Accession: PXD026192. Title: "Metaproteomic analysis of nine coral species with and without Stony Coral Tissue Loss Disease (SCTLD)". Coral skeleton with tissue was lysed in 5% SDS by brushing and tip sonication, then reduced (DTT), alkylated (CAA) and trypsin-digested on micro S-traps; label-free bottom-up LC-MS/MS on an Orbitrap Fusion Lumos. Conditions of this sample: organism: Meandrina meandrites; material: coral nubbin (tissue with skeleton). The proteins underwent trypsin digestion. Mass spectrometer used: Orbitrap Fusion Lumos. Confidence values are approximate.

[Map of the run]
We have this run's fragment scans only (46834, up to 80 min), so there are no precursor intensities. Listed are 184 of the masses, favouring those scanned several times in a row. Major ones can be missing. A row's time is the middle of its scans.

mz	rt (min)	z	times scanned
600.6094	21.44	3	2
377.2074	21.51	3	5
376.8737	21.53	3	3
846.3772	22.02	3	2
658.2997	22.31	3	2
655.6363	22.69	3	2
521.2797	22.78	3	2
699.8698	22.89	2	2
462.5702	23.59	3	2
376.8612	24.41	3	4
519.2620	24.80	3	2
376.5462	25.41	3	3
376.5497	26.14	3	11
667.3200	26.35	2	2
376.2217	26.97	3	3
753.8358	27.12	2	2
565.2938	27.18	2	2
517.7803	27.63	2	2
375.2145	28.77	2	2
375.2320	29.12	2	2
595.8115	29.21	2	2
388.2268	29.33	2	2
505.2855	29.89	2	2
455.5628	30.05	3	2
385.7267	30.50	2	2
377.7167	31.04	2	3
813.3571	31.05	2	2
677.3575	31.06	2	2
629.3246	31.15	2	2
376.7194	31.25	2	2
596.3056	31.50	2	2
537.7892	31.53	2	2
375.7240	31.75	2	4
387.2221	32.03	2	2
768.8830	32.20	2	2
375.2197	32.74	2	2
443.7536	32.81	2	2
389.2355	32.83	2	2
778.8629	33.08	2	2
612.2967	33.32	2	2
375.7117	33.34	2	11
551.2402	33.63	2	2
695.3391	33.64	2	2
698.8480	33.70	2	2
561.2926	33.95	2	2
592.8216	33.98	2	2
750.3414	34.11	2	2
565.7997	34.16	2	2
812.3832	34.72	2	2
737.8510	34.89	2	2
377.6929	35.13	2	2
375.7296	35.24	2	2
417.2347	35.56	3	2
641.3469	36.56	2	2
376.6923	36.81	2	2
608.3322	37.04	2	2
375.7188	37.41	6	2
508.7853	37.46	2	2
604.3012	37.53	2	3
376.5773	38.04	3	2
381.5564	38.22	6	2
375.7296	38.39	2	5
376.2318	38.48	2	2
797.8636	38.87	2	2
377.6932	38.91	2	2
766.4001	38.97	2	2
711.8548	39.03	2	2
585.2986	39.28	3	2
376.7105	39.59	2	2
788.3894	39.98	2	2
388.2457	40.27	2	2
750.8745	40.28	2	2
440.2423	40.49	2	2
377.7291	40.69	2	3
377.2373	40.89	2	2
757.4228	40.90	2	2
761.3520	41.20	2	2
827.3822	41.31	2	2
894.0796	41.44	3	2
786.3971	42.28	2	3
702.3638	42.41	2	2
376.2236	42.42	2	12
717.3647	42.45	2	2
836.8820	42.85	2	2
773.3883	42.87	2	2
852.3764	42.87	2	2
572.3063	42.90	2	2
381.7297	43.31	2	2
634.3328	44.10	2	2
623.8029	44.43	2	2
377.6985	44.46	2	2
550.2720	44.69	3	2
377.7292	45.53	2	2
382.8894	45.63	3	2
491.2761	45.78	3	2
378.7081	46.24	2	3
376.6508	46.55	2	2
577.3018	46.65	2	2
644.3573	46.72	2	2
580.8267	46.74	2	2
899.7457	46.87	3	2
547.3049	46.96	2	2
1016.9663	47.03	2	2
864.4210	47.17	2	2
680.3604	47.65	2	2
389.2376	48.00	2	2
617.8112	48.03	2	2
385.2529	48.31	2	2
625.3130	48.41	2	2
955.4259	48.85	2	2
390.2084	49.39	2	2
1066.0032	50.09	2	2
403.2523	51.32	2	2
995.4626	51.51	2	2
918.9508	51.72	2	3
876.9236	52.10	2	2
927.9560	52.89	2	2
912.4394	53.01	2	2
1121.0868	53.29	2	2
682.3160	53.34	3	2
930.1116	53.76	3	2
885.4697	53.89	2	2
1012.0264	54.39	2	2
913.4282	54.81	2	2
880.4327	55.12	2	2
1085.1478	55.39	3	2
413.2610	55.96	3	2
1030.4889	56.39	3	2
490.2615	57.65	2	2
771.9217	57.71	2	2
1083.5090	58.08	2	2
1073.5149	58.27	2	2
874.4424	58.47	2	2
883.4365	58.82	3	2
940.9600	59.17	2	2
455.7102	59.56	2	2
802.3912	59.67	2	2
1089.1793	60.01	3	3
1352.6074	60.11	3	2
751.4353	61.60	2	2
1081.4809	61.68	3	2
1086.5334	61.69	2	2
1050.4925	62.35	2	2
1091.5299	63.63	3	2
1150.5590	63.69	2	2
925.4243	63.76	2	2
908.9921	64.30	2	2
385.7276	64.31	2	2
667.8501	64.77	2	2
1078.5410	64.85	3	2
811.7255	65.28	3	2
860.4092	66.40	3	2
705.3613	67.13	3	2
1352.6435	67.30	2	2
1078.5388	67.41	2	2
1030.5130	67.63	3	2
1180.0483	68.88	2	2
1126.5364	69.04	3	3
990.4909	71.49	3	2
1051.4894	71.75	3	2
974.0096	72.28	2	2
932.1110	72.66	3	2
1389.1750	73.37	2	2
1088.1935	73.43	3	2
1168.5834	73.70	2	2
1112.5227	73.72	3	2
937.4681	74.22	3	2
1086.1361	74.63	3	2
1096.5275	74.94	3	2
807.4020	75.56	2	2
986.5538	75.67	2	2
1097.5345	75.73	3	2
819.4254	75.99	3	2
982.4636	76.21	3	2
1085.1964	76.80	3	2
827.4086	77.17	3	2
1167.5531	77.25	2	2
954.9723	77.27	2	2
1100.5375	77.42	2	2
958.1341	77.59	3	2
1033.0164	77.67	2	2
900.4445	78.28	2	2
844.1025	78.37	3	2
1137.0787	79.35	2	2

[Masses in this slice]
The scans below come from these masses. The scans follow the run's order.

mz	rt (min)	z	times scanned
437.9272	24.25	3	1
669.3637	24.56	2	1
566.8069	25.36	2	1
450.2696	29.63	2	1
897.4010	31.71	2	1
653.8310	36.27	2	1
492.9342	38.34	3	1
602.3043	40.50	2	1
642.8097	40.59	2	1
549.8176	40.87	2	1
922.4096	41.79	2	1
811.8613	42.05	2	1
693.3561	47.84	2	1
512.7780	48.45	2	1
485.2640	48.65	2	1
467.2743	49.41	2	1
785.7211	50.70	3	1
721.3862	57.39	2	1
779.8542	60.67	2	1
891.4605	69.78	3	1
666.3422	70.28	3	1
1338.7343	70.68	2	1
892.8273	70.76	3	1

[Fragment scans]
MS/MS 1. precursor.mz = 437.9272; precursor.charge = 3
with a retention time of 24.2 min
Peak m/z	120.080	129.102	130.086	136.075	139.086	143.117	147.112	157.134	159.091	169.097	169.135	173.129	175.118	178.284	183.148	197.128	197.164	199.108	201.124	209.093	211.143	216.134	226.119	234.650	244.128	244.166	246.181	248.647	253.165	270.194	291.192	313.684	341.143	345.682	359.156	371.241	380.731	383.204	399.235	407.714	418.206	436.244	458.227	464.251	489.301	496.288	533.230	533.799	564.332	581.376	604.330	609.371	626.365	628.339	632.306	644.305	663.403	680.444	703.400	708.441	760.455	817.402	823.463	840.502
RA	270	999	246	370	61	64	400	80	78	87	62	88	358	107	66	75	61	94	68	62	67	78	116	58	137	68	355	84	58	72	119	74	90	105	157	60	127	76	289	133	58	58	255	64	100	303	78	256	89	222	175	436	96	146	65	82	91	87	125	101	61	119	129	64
Peak assignments:
  147.112 y1 +K
  246.181 y2 +V
  489.301 y4 +KD
  604.330 y5 +D
  703.400 y6 +V
  270.194 b2 +IR
  399.235 b3 +E
  496.288 b4 +P
  248.647 b4²⁺
  609.371 b5 +L
  708.441 b6 +V
  823.463 b7 +D
  533.799 b9²⁺ +KD
  129.102 y1-H2O
  130.086 y1-NH3
  253.165 b2-NH3
  371.241 a3
  581.376 a5
  680.444 a6
  359.156 int. DKD
  383.204 int. REP
  458.227 int. VDKD
Assignment: IREPLVDKDVK, firm

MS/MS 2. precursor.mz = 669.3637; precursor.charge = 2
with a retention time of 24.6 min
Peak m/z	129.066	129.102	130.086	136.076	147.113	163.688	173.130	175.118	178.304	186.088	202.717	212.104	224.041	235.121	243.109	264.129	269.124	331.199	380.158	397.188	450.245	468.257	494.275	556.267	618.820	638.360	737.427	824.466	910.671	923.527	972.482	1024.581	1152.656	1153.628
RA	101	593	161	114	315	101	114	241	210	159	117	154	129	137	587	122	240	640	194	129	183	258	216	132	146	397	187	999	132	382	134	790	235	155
Peak assignments:
  147.113 y1 +K
  331.199 y3 +PS
  468.257 y4 +H
  638.360 y6 +GI
  737.427 y7 +V
  824.466 y8 +S
  923.527 y9 +V
  1024.581 y10 +T
  186.088 b2 +AN
  243.109 b3 +G
  129.102 y1-H2O
  130.086 y1-NH3
  450.245 y4-H2O
  397.188 b5-H2O
  129.066 int. GA
  235.121 int. HP
Assignment: ANGATVSVGIHPSK, firm

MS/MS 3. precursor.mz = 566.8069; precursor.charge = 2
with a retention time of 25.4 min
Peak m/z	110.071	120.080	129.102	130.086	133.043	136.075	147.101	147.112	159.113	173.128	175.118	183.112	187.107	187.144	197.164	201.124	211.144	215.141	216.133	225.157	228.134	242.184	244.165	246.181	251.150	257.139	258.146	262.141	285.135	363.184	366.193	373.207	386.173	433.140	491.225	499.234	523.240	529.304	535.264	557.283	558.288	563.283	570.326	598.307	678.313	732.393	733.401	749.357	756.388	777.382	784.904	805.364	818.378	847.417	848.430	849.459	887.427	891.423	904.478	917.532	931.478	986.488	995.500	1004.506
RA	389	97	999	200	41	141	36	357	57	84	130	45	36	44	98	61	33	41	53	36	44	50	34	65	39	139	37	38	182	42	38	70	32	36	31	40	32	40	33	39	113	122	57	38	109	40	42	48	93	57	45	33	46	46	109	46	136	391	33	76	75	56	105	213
Peak assignments:
  147.112 y1 +K
  246.181 y2 +V
  563.283 y5 +GEM
  678.313 y6 +D
  777.382 y7 +V
  891.423 y8 +N
  1004.506 y9 +I
  242.184 b2 +KI
  570.326 b5 +NVD
  756.388 b7 +GE
  887.427 b8 +M
  986.488 b9 +V
  129.102 y1-H2O
  130.086 y1-NH3
  225.157 b2-NH3
  558.288 prec-NH3²⁺
  433.140 int. DGEM
Assignment: KINVDGEMVK, firm

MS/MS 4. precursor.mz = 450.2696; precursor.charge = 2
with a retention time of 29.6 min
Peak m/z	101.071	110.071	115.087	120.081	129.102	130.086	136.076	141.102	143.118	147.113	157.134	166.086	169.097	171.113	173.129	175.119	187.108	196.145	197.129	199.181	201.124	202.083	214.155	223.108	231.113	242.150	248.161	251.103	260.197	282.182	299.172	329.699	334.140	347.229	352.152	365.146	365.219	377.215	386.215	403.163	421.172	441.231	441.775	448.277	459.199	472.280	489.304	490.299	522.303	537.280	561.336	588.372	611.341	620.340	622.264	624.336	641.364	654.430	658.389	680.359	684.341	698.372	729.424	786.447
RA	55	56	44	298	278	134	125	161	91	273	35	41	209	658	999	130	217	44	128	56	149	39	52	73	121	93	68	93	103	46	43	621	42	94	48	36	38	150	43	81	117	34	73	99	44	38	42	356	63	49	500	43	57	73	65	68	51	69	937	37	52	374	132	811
Peak assignments:
  175.119 y1 +R
  377.215 y3 +TT
  490.299 y4 +L
  561.336 y5 +A
  658.389 y6 +P
  329.699 y6²⁺
  729.424 y7 +A
  365.219 y7²⁺
  786.447 y8 +G
  171.113 b2 +IG
  242.150 b3 +A
  641.364 y6-NH3
  143.118 a2
  214.155 a3
  141.102 int. AP-CO
  169.097 int. AP
  282.182 int. PAL
Assignment: IGAPALTTR, firm

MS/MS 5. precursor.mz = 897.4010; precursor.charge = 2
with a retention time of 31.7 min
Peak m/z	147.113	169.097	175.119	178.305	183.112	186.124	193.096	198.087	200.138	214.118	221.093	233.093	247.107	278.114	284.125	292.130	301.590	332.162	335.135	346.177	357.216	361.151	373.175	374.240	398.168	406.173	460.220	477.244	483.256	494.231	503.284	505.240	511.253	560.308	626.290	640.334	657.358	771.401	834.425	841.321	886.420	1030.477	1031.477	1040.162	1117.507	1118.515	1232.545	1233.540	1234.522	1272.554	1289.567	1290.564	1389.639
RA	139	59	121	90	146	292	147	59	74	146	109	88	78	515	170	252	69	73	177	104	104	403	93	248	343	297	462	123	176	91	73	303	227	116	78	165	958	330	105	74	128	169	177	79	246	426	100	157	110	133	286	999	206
Peak assignments:
  147.113 y1 +K
  374.240 y3 +NI
  503.284 y4 +E
  560.308 y5 +G
  657.358 y6 +P
  771.401 y7 +N
  886.420 y8 +N[+0.9840]
  1030.477 y10 +GS
  1117.507 y11 +S
  1232.545 y12 +D
  1289.567 y13 +G
  292.130 b3 +AGY
  406.173 b4 +N
  505.240 b5 +V
  357.216 y3-NH3
  640.334 y6-NH3
  477.244 a5
  284.125 int. PGE
  335.135 int. GYN
  398.168 int. NPGE
  511.253 int. PGENI
  1031.477 y10 isotope
Assignment: AGYNVGDSGSN[+0.9840]NPGENIK, good

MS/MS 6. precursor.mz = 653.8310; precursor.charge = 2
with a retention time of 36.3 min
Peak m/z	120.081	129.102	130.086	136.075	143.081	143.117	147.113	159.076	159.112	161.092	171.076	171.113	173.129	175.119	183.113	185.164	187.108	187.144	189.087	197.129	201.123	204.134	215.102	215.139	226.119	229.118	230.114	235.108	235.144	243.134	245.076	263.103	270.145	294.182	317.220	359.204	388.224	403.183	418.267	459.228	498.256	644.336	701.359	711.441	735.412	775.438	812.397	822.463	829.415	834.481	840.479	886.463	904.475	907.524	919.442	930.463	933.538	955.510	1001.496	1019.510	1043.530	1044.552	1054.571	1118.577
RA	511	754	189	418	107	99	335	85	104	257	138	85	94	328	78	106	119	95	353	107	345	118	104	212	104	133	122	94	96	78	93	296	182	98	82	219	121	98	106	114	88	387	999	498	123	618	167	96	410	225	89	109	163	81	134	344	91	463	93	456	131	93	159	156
Peak assignments:
  175.119 y1 +R
  359.204 y3 +PS
  644.336 y6 +PST
  701.359 y7 +G
  829.415 y8 +Q
  930.463 y9 +T
  263.103 b2 +FD
  812.397 y8-NH3
  459.228 b4-H2O
  235.108 a2
  120.081 immonium F
Assignment: FDLTQGPSTPSR via the M+1 peak, firm

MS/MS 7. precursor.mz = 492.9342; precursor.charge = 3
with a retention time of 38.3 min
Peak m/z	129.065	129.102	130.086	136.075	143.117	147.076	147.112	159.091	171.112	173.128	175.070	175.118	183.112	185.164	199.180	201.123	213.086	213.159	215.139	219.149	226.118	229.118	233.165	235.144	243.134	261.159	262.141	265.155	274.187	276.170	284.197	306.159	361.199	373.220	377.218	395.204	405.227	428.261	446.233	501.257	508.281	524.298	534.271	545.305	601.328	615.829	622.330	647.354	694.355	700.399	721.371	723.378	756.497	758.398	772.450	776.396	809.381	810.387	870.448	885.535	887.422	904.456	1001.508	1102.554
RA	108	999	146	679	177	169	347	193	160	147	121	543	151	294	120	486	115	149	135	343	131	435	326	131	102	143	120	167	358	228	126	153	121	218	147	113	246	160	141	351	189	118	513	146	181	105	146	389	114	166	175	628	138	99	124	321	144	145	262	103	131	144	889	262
Peak assignments:
  175.118 y1 +R
  306.159 y2 +M
  405.227 y3 +V
  534.271 y4 +E
  647.354 y5 +L
  776.396 y6 +E
  904.456 y7 +Q
  1001.508 y8 +P
  501.257 y8²⁺
  1102.554 y9 +T
  615.829 y10²⁺ +K
  887.422 y7-NH3
  219.149 a2
  377.218 int. FKT
Assignment: VFKTPQELEVMR, firm

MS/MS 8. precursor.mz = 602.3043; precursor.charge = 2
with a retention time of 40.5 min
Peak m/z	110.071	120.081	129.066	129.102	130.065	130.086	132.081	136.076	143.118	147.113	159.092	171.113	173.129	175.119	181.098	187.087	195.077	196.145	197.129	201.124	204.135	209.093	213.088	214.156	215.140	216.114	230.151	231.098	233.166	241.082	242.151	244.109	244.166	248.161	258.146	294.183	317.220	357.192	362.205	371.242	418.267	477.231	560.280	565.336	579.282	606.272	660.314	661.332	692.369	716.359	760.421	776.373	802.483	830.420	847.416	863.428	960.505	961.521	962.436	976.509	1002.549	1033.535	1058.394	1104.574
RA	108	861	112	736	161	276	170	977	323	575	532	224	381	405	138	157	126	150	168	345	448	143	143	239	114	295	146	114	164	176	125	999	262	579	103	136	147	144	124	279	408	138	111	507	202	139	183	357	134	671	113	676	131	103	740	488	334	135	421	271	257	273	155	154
Peak assignments: none
Assignment: no reliable match

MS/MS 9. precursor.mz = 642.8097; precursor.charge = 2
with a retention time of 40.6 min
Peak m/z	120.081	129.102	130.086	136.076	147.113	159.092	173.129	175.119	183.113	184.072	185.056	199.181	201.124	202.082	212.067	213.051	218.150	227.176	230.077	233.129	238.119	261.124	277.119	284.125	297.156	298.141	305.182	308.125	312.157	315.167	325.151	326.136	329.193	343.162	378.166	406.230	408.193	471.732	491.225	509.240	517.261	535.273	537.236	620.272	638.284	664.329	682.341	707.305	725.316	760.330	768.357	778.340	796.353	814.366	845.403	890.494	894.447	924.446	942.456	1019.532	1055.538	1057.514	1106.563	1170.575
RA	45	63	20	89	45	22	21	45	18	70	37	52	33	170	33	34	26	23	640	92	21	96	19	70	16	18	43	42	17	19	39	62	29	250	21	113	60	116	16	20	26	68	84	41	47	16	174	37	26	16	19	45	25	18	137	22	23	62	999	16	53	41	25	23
Peak assignments:
  147.113 y1 +K
  218.150 y2 +A
  305.182 y3 +S
  406.230 y4 +T
  535.273 y5 +E
  682.341 y6 +F
  845.403 y7 +Y
  942.456 y8 +P
  471.732 y8²⁺
  1055.538 y9 +I
  1170.575 y10 +D
  230.077 b2 +ND
  343.162 b3 +I
  129.102 y1-H2O
  130.086 y1-NH3
  201.124 y2-NH3
  517.261 y5-H2O
  664.329 y6-H2O
  924.446 y8-H2O
  212.067 b2-H2O
  213.051 b2-NH3
  325.151 b3-H2O
  326.136 b3-NH3
  202.082 a2
  315.167 a3
  233.129 int. PY-CO
  261.124 int. PY
  277.119 int. FE
  378.166 int. FET
  408.193 int. PYF
  537.236 int. PYFE
  638.284 int. PYFET
  725.316 int. PYFETS
  120.081 immonium F
  136.076 immonium Y
Assignment: NDIPYFETSAK, firm

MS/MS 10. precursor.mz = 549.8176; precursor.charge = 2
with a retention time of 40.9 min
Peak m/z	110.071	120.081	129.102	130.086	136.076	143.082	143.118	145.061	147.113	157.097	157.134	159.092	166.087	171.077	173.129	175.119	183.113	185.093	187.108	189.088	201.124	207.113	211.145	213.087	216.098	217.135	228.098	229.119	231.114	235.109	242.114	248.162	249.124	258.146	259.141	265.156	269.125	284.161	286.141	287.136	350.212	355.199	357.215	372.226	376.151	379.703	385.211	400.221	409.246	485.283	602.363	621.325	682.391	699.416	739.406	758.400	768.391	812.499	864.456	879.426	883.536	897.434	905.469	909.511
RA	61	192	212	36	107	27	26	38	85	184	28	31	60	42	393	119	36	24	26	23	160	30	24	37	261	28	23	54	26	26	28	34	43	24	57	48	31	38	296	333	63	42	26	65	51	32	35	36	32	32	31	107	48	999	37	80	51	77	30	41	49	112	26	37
Peak assignments:
  175.119 y1 +R
  602.363 y5
  699.416 y6 +P
  350.212 y6²⁺
  812.499 y7 +I
  883.536 y8 +A
  145.061 b2 +SG
  216.098 b3 +A
  287.136 b4 +A
  400.221 b5 +I
  682.391 y6-NH3
  269.125 b4-H2O
  259.141 a4
  372.226 a5
Assignment: SGAAIPSILNR, firm

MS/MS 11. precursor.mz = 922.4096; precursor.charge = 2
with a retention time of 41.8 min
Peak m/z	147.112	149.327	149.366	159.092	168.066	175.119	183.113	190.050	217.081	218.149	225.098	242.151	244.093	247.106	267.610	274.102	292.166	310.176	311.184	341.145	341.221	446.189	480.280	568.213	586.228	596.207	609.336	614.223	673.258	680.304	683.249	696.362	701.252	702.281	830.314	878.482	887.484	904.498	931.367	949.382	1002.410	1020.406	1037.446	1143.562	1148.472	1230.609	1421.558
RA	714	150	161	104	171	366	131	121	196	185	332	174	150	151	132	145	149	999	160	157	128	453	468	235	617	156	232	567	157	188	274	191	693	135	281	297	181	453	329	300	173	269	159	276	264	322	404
Peak assignments:
  147.112 y1 +K
  310.176 y2 +Y
  480.280 y4 +GI
  696.362 y6 +TD
  1143.562 y10
  1230.609 y11 +S
  614.223 b5
  701.252 b6 +S
  949.382 b8 +FT
  1020.406 b9 +A
  1148.472 b10 +Q
  1421.558 b13 +TDG
  292.166 y2-H2O
  596.207 b5-H2O
  683.249 b6-H2O
  830.314 b7-H2O
  931.367 b8-H2O
  1002.410 b9-H2O
  702.281 b13-H2O²⁺
  247.106 a2
  586.228 a5
  673.258 a6
  217.081 int. TD
  225.098 int. SH
  274.102 int. TDG
Assignment: [-17.0265]-QYDSHSFTAQTDGIYK, firm

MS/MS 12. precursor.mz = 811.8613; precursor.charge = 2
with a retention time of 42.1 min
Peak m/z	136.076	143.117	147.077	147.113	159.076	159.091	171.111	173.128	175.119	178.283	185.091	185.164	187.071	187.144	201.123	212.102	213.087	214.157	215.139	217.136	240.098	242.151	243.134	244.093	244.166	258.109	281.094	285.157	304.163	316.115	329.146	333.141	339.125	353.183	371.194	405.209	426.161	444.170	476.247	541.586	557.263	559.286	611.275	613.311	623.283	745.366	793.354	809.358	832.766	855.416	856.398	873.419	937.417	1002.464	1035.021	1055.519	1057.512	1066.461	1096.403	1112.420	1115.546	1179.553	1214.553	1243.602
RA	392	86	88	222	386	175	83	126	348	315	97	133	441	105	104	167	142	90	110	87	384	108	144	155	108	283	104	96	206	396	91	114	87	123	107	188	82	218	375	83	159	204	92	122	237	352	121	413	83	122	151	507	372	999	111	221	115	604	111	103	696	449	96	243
Peak assignments:
  304.163 y2 +RE
  405.209 y3 +T
  476.247 y4 +A
  623.283 y5 +M[+15.9949]
  809.358 y6 +W
  937.417 y7 +Q
  1066.461 y8 +E
  1179.553 y9 +L
  187.071 b2 +DA
  316.115 b3 +E
  444.170 b4 +Q
  557.263 b5 +L
  559.286 y5-CH4SO
  745.366 y6-CH4SO
  873.419 y7-CH4SO
  1002.464 y8-CH4SO
  1115.546 y9-CH4SO
  1243.602 y10-CH4SO
  426.161 b4-H2O
  159.076 a2
  329.146 int. AEQ
  353.183 int. EQL-H2O
  371.194 int. EQL
  159.091 immonium W
Assignment: DAEQLEQWM[+15.9949]ATRE, firm

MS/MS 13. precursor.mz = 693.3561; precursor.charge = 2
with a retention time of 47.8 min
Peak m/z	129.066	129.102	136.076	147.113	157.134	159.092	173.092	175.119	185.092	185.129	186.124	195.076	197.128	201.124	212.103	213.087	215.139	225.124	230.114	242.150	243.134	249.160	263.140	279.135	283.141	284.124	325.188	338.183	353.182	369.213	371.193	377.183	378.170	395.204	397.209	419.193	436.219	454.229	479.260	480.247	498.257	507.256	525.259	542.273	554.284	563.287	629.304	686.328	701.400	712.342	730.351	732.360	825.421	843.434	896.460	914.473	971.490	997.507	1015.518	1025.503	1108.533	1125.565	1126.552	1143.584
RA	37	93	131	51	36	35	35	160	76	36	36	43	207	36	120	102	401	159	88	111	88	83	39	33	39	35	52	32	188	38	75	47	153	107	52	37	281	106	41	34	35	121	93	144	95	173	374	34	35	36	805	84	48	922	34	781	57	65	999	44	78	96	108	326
Peak assignments:
  175.119 y1 +R
  338.183 y2 +Y
  395.204 y3 +G
  542.273 y4 +F
  629.304 y5 +S
  730.351 y6 +T
  843.434 y7 +L
  914.473 y8 +A
  1015.518 y9 +T
  1143.584 y10 +Q
  243.134 b2 +EL
  371.193 b3 +Q
  712.342 y6-H2O
  825.421 y7-H2O
  896.460 y8-H2O
  997.507 y9-H2O
  1125.565 y10-H2O
  1126.552 y10-NH3
  563.287 y10-H2O²⁺
  225.124 b2-H2O
  353.182 b3-H2O
  454.229 b4-H2O
  215.139 a2
  157.134 int. AL-CO
  173.092 int. TA
  185.129 int. AL
  212.103 int. QT-H2O
  230.114 int. QT
  242.150 int. LQ
  136.076 immonium Y
Assignment: ELQTALTSFGYR, firm

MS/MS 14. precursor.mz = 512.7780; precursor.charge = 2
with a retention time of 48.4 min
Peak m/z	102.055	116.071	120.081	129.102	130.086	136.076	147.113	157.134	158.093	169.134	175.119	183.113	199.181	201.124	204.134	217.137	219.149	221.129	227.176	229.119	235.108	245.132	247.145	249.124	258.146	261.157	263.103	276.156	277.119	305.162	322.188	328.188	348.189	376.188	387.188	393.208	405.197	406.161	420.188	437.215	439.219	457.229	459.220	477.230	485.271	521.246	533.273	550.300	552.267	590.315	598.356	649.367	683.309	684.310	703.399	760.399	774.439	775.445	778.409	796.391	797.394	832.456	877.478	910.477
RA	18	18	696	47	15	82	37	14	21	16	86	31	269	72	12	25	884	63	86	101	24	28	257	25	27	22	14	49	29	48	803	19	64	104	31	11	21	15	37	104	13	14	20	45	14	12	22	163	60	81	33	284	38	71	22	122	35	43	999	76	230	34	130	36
Peak assignments:
  175.119 y1 +R
  322.188 y2 +F
  437.215 y3 +D
  550.300 y4 +I
  649.367 y5 +V
  778.409 y6 +E
  877.478 y7 +V
  247.145 b2 +FV
  376.188 b3 +E
  158.093 y1-NH3
  305.162 y2-NH3
  420.188 y3-NH3
  533.273 y4-NH3
  760.399 y6-H2O
  219.149 a2
  348.189 a3
  201.124 int. VE-CO
  229.119 int. VE
  235.108 int. DF-CO
  263.103 int. DF
  328.188 int. VEV
  457.229 int. EVID
  102.055 immonium E
  120.081 immonium F
Assignment: FVEVIDFR, firm

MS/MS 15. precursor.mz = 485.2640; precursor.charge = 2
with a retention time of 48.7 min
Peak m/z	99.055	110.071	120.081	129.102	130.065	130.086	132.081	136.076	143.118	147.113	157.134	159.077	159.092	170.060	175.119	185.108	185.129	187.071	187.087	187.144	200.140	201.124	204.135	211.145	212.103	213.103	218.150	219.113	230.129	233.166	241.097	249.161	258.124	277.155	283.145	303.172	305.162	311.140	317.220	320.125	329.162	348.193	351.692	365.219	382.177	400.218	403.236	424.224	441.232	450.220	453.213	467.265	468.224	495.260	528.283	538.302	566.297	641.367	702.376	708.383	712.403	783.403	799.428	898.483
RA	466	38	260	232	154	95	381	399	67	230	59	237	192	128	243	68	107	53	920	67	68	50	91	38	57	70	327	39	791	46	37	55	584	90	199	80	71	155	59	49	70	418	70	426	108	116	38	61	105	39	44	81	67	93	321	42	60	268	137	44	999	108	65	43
Peak assignments:
  147.113 y1 +K
  218.150 y2 +A
  365.219 y3 +F
  528.283 y4 +Y
  641.367 y5 +L
  712.403 y6 +A
  898.483 y7 +W
  258.124 b2 +AW
  329.162 b3 +A
  129.102 y1-H2O
  130.086 y1-NH3
  200.140 y2-H2O
  201.124 y2-NH3
  348.193 y3-NH3
  441.232 y7-NH3²⁺
  230.129 a2
  157.134 int. AL-CO
  185.129 int. AL
  219.113 int. FA
  249.161 int. LY-CO
  277.155 int. LY
  283.145 int. YF-CO
  311.140 int. YF
  382.177 int. YFA
  424.224 int. LYF
  495.260 int. ALYF
  120.081 immonium F
  136.076 immonium Y
  159.092 immonium W
Assignment: AWALYFAK, firm

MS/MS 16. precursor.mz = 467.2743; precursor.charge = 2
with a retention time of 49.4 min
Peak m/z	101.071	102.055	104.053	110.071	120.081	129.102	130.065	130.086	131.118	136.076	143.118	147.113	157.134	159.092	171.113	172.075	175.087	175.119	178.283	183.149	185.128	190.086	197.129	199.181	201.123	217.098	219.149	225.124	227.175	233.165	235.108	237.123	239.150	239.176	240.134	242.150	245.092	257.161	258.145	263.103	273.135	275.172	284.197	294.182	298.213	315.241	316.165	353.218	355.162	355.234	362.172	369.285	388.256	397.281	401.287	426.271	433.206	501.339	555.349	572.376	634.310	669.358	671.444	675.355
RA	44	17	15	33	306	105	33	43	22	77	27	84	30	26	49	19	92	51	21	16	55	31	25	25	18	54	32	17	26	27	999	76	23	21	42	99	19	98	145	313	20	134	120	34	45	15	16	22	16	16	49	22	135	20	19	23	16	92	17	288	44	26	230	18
Peak assignments:
  147.113 y1 +K
  275.172 y2 +Q
  388.256 y3 +L
  501.339 y4 +L
  572.376 y5 +A
  671.444 y6 +V
  263.103 b2 +DF
  362.172 b3 +V
  433.206 b4 +A
  129.102 y1-H2O
  130.086 y1-NH3
  257.161 y2-H2O
  258.145 y2-NH3
  555.349 y5-NH3
  245.092 b2-H2O
  235.108 a2
  143.118 int. VA-CO
  157.134 int. AL-CO
  171.113 int. VA
  185.128 int. AL
  199.181 int. LL-CO
  227.175 int. LL
  242.150 int. LQ
  284.197 int. VAL
  298.213 int. ALL
  355.234 int. LLQ
  397.281 int. VALL
  426.271 int. ALLQ
  101.071 immonium Q
  120.081 immonium F
Assignment: DFVALLQK, firm

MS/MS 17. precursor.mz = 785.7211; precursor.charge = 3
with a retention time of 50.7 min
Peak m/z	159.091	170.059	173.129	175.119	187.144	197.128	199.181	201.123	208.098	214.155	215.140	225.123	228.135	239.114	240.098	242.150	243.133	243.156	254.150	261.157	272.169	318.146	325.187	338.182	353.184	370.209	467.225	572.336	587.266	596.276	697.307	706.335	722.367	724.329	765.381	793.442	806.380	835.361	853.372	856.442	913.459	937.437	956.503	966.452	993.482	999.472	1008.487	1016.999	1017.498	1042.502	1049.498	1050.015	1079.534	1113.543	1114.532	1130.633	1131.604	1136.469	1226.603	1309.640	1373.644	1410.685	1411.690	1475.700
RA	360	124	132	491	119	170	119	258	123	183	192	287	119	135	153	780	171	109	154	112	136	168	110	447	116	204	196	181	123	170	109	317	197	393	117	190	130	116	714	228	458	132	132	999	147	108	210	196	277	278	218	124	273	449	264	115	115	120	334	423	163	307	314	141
Peak assignments:
  175.119 y1 +R
  338.182 y2 +Y
  467.225 y3 +E
  596.276 y4 +E
  724.329 y5 +Q
  853.372 y6 +E
  966.452 y7 +L
  1079.534 y8 +I
  1226.603 y9 +F
  1373.644 y10 +M[+15.9949]
  806.380 y12²⁺ +HT
  993.482 y15²⁺ +LFN
  242.150 b2 +LQ
  370.209 b3 +Q
  835.361 y6-H2O
  1309.640 y10-CH4SO
  1410.685 y11-CH4SO
  225.123 b2-NH3
  353.184 b3-NH3
  214.155 a2
  215.140 int. LE-CO
  239.114 int. HT
  243.133 int. LE
  1411.690 y11-CH4SO isotope
Assignment: LQQLFNHTM[+15.9949]FILEQEEYR, firm

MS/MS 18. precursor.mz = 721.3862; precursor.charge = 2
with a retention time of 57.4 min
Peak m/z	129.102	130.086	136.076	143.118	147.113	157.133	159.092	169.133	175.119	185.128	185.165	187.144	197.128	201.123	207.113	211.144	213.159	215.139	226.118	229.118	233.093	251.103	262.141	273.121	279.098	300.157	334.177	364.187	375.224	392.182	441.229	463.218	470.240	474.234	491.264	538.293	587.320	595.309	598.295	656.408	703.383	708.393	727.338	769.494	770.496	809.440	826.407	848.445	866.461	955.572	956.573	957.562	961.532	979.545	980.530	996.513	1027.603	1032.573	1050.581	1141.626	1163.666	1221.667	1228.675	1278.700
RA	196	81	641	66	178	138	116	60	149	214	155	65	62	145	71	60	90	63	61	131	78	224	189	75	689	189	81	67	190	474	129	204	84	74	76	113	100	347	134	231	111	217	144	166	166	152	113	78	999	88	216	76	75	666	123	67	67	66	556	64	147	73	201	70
Peak assignments:
  147.113 y1 +K
  595.309 y5
  708.393 y6 +L
  809.440 y7 +T
  866.461 y8 +G
  979.545 y9 +L
  1050.581 y10 +A
  1163.666 y11 +I
  1278.700 y12 +D
  279.098 b2 +YD
  392.182 b3 +I
  463.218 b4 +A
  129.102 y1-H2O
  130.086 y1-NH3
  848.445 y8-H2O
  961.532 y9-H2O
  1032.573 y10-H2O
  251.103 a2
  364.187 a3
  157.133 int. IA-CO
  185.128 int. IA
  187.144 int. TL-CO
  197.128 int. TL-H2O
  201.123 int. DI-CO
  215.139 int. TL
  229.118 int. DI
  300.157 int. DIA
  334.177 int. YLG
  136.076 immonium Y
Assignment: YDIALGTLN[+0.9840]YLGK, good

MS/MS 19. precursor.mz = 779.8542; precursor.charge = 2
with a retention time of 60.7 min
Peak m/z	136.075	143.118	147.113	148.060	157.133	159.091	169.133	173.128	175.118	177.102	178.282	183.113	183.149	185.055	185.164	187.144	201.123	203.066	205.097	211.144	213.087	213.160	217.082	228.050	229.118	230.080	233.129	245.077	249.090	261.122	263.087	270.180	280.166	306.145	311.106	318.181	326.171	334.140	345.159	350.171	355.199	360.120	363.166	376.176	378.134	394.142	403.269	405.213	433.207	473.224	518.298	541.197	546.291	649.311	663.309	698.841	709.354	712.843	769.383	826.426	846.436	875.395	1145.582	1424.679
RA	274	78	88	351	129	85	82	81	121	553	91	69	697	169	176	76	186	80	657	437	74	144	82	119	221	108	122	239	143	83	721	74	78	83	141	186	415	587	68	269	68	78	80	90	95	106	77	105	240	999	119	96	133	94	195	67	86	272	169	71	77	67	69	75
Peak assignments:
  148.060 y1 +E
  263.087 y2 +D
  473.224 y4 +PI
  205.097 b2 +GF
  334.140 b3 +E
  433.207 b4 +V
  546.291 b5 +L
  709.354 b6 +Y
  245.077 y2-H2O
  177.102 a2
  306.145 a3
  405.213 a4
  518.298 a5
  183.149 int. PI-CO
  185.164 int. VL-CO
  201.123 int. EV-CO
  211.144 int. PI
  213.160 int. VL
  229.118 int. EV
  249.090 int. M[+15.9949]T
  311.106 int. YM[+15.9949]
  326.171 int. PID
  360.120 int. M[+15.9949]TE-H2O
  378.134 int. M[+15.9949]TE
  541.197 int. YM[+15.9949]TE
  136.075 immonium Y
Assignment: GFEVLYM[+15.9949]TEPIDE, firm

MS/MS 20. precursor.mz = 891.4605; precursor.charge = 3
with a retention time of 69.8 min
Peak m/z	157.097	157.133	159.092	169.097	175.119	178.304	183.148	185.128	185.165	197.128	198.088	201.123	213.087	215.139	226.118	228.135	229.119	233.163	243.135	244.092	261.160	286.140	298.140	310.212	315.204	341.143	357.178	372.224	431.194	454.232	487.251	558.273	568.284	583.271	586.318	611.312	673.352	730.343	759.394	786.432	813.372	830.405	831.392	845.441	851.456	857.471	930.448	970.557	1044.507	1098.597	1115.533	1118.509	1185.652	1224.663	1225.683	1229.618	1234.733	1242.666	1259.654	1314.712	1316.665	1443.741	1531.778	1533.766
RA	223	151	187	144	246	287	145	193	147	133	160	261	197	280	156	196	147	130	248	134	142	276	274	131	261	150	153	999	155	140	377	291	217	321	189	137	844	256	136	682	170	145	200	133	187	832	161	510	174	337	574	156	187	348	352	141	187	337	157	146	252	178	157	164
Peak assignments:
  315.204 y3 +PAK
  372.224 y4 +G
  487.251 y5 +D
  586.318 y6 +V
  673.352 y7 +S
  786.432 y8 +L
  857.471 y9 +A
  970.557 y10 +L
  1185.652 y13 +SGA
  1242.666 y14 +G
  157.097 b2 +VG
  286.140 b3 +E
  357.178 b4 +A
  201.123 y2-NH3
  1224.663 y14-H2O
  157.133 int. AL-CO
  169.097 int. PA
  185.128 int. AL
  226.118 int. GPA
  341.143 int. DGPA
Assignment: VGEAAE[+14.0157]FTVNALE[+14.0157]AGSGALALSVDGPAK, fair

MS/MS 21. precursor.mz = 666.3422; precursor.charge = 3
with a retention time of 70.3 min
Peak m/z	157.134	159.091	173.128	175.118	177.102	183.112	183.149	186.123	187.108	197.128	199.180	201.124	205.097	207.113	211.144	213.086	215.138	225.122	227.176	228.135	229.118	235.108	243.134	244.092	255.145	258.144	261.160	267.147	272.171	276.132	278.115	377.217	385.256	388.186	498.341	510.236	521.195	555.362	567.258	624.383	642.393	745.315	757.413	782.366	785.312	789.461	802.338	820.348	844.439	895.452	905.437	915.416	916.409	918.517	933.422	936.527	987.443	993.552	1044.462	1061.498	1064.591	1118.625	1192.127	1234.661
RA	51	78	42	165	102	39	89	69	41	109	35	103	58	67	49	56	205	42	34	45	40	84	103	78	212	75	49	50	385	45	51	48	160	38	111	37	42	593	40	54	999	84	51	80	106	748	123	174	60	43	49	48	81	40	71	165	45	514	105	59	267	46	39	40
Peak assignments:
  175.118 y1 +R
  272.171 y2 +P
  385.256 y3 +I
  498.341 y4 +I
  555.362 y5 +G
  642.393 y6 +S
  789.461 y7 +F
  936.527 y8 +F
  993.552 y9 +G
  1064.591 y10 +A
  243.134 b2 +EI
  820.348 b7
  933.422 b8 +L
  1061.498 b10 +AG
  255.145 y2-NH3
  624.383 y6-H2O
  918.517 y8-H2O
  225.122 b2-H2O
  388.186 b3-H2O
  745.315 b6-H2O
  802.338 b7-H2O
  915.416 b8-H2O
  916.409 b8-NH3
  987.443 b9-NH3
  1044.462 b10-NH3
  215.138 a2
  905.437 a8
  177.102 int. GF-CO
  183.149 int. IP-CO
  199.180 int. II-CO
  205.097 int. GF
  207.113 int. FS-CO
  211.144 int. IP
  227.176 int. II
  235.108 int. FS
  244.092 int. NE
  258.144 int. SGI
  276.132 int. AGF
  278.115 int. YN
  521.195 int. YNNE
Assignment: EIYNNEGLAGFFSGIIPR, firm

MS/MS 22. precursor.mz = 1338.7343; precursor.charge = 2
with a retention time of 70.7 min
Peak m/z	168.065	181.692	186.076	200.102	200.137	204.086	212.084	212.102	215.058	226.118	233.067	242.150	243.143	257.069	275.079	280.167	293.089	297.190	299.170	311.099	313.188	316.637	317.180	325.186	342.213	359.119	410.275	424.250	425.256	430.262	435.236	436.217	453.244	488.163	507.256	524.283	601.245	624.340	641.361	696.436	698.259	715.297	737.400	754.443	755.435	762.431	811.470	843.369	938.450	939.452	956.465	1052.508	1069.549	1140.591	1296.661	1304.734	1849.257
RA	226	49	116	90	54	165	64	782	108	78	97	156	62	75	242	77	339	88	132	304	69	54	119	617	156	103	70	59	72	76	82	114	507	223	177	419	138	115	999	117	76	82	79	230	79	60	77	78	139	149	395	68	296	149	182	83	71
Peak assignments:
  317.180 y3 +QAV
  430.262 y4 +I
  641.361 y6 +PN
  754.443 y7 +L
  359.119 b3 +NDE
  488.163 b4 +E
  601.245 b5 +L
  715.297 b6 +N
  843.369 b7 +K
  956.465 b8 +L
  1069.549 b9 +L
  1140.591 b10 +A
  1296.661 b12 +GV
  299.170 y3-H2O
  624.340 y6-NH3
  698.259 b6-NH3
  938.450 b8-H2O
  939.452 b8-NH3
  1052.508 b9-NH3
  242.150 int. LAG
  313.188 int. IAQ
  325.186 int. LPN
  453.244 int. PNIQ
  524.283 int. PNIQA
Assignment: NDEELNKLLAGVTIAQGGVLPNIQAV, firm

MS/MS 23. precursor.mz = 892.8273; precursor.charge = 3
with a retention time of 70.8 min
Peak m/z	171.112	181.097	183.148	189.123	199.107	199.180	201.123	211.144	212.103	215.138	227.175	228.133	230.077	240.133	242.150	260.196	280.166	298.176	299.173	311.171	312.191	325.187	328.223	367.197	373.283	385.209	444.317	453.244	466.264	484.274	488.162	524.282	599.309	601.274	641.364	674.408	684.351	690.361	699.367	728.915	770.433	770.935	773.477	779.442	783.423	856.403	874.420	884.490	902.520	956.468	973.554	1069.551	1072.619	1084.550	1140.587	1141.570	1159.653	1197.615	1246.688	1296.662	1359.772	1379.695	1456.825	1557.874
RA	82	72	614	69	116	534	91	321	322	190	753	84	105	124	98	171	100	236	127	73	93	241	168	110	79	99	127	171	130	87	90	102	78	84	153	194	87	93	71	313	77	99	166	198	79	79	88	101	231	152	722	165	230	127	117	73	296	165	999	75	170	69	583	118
Same neutral mass as scan 22, at another charge and at about the same time. Recurring here: scan 22's b4, b8, b9, b10 and y6.
Peak assignments:
  189.123 y2 +AV
  641.364 y6
  230.077 b2 +ND
  488.162 b4 +EE
  956.468 b8
  1069.551 b9 +L
  1140.587 b10 +A
  1197.615 b11 +G
  599.309 b11²⁺
  699.367 b13²⁺ +VT
  171.112 y2-H2O
  299.173 y3-H2O
  690.361 b13-H2O²⁺
Assignment: NDEELNKLLAGVTIAQGGVLPNIQAV, good

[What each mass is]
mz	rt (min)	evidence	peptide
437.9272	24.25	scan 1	IREPLVDKDVK
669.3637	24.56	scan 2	ANGATVSVGIHPSK
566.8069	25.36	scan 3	KINVDGEMVK
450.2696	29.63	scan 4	IGAPALTTR
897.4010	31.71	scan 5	AGYNVGDSGSN[+0.9840]NPGENIK
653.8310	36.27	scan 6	FDLTQGPSTPSR via the M+1 peak
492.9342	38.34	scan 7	VFKTPQELEVMR
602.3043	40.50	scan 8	unassigned
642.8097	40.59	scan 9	NDIPYFETSAK
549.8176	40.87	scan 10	SGAAIPSILNR
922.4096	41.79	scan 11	[-17.0265]-QYDSHSFTAQTDGIYK
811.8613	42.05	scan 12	DAEQLEQWM[+15.9949]ATRE
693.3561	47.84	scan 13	ELQTALTSFGYR
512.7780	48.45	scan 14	FVEVIDFR
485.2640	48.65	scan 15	AWALYFAK
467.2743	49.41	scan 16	DFVALLQK
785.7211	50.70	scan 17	LQQLFNHTM[+15.9949]FILEQEEYR
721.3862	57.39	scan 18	YDIALGTLN[+0.9840]YLGK
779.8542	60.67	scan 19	GFEVLYM[+15.9949]TEPIDE
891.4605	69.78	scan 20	VGEAAE[+14.0157]FTVNALE[+14.0157]AGSGALALSVDGPAK (uncertain)
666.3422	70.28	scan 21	EIYNNEGLAGFFSGIIPR
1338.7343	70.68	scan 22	NDEELNKLLAGVTIAQGGVLPNIQAV
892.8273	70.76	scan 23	NDEELNKLLAGVTIAQGGVLPNIQAV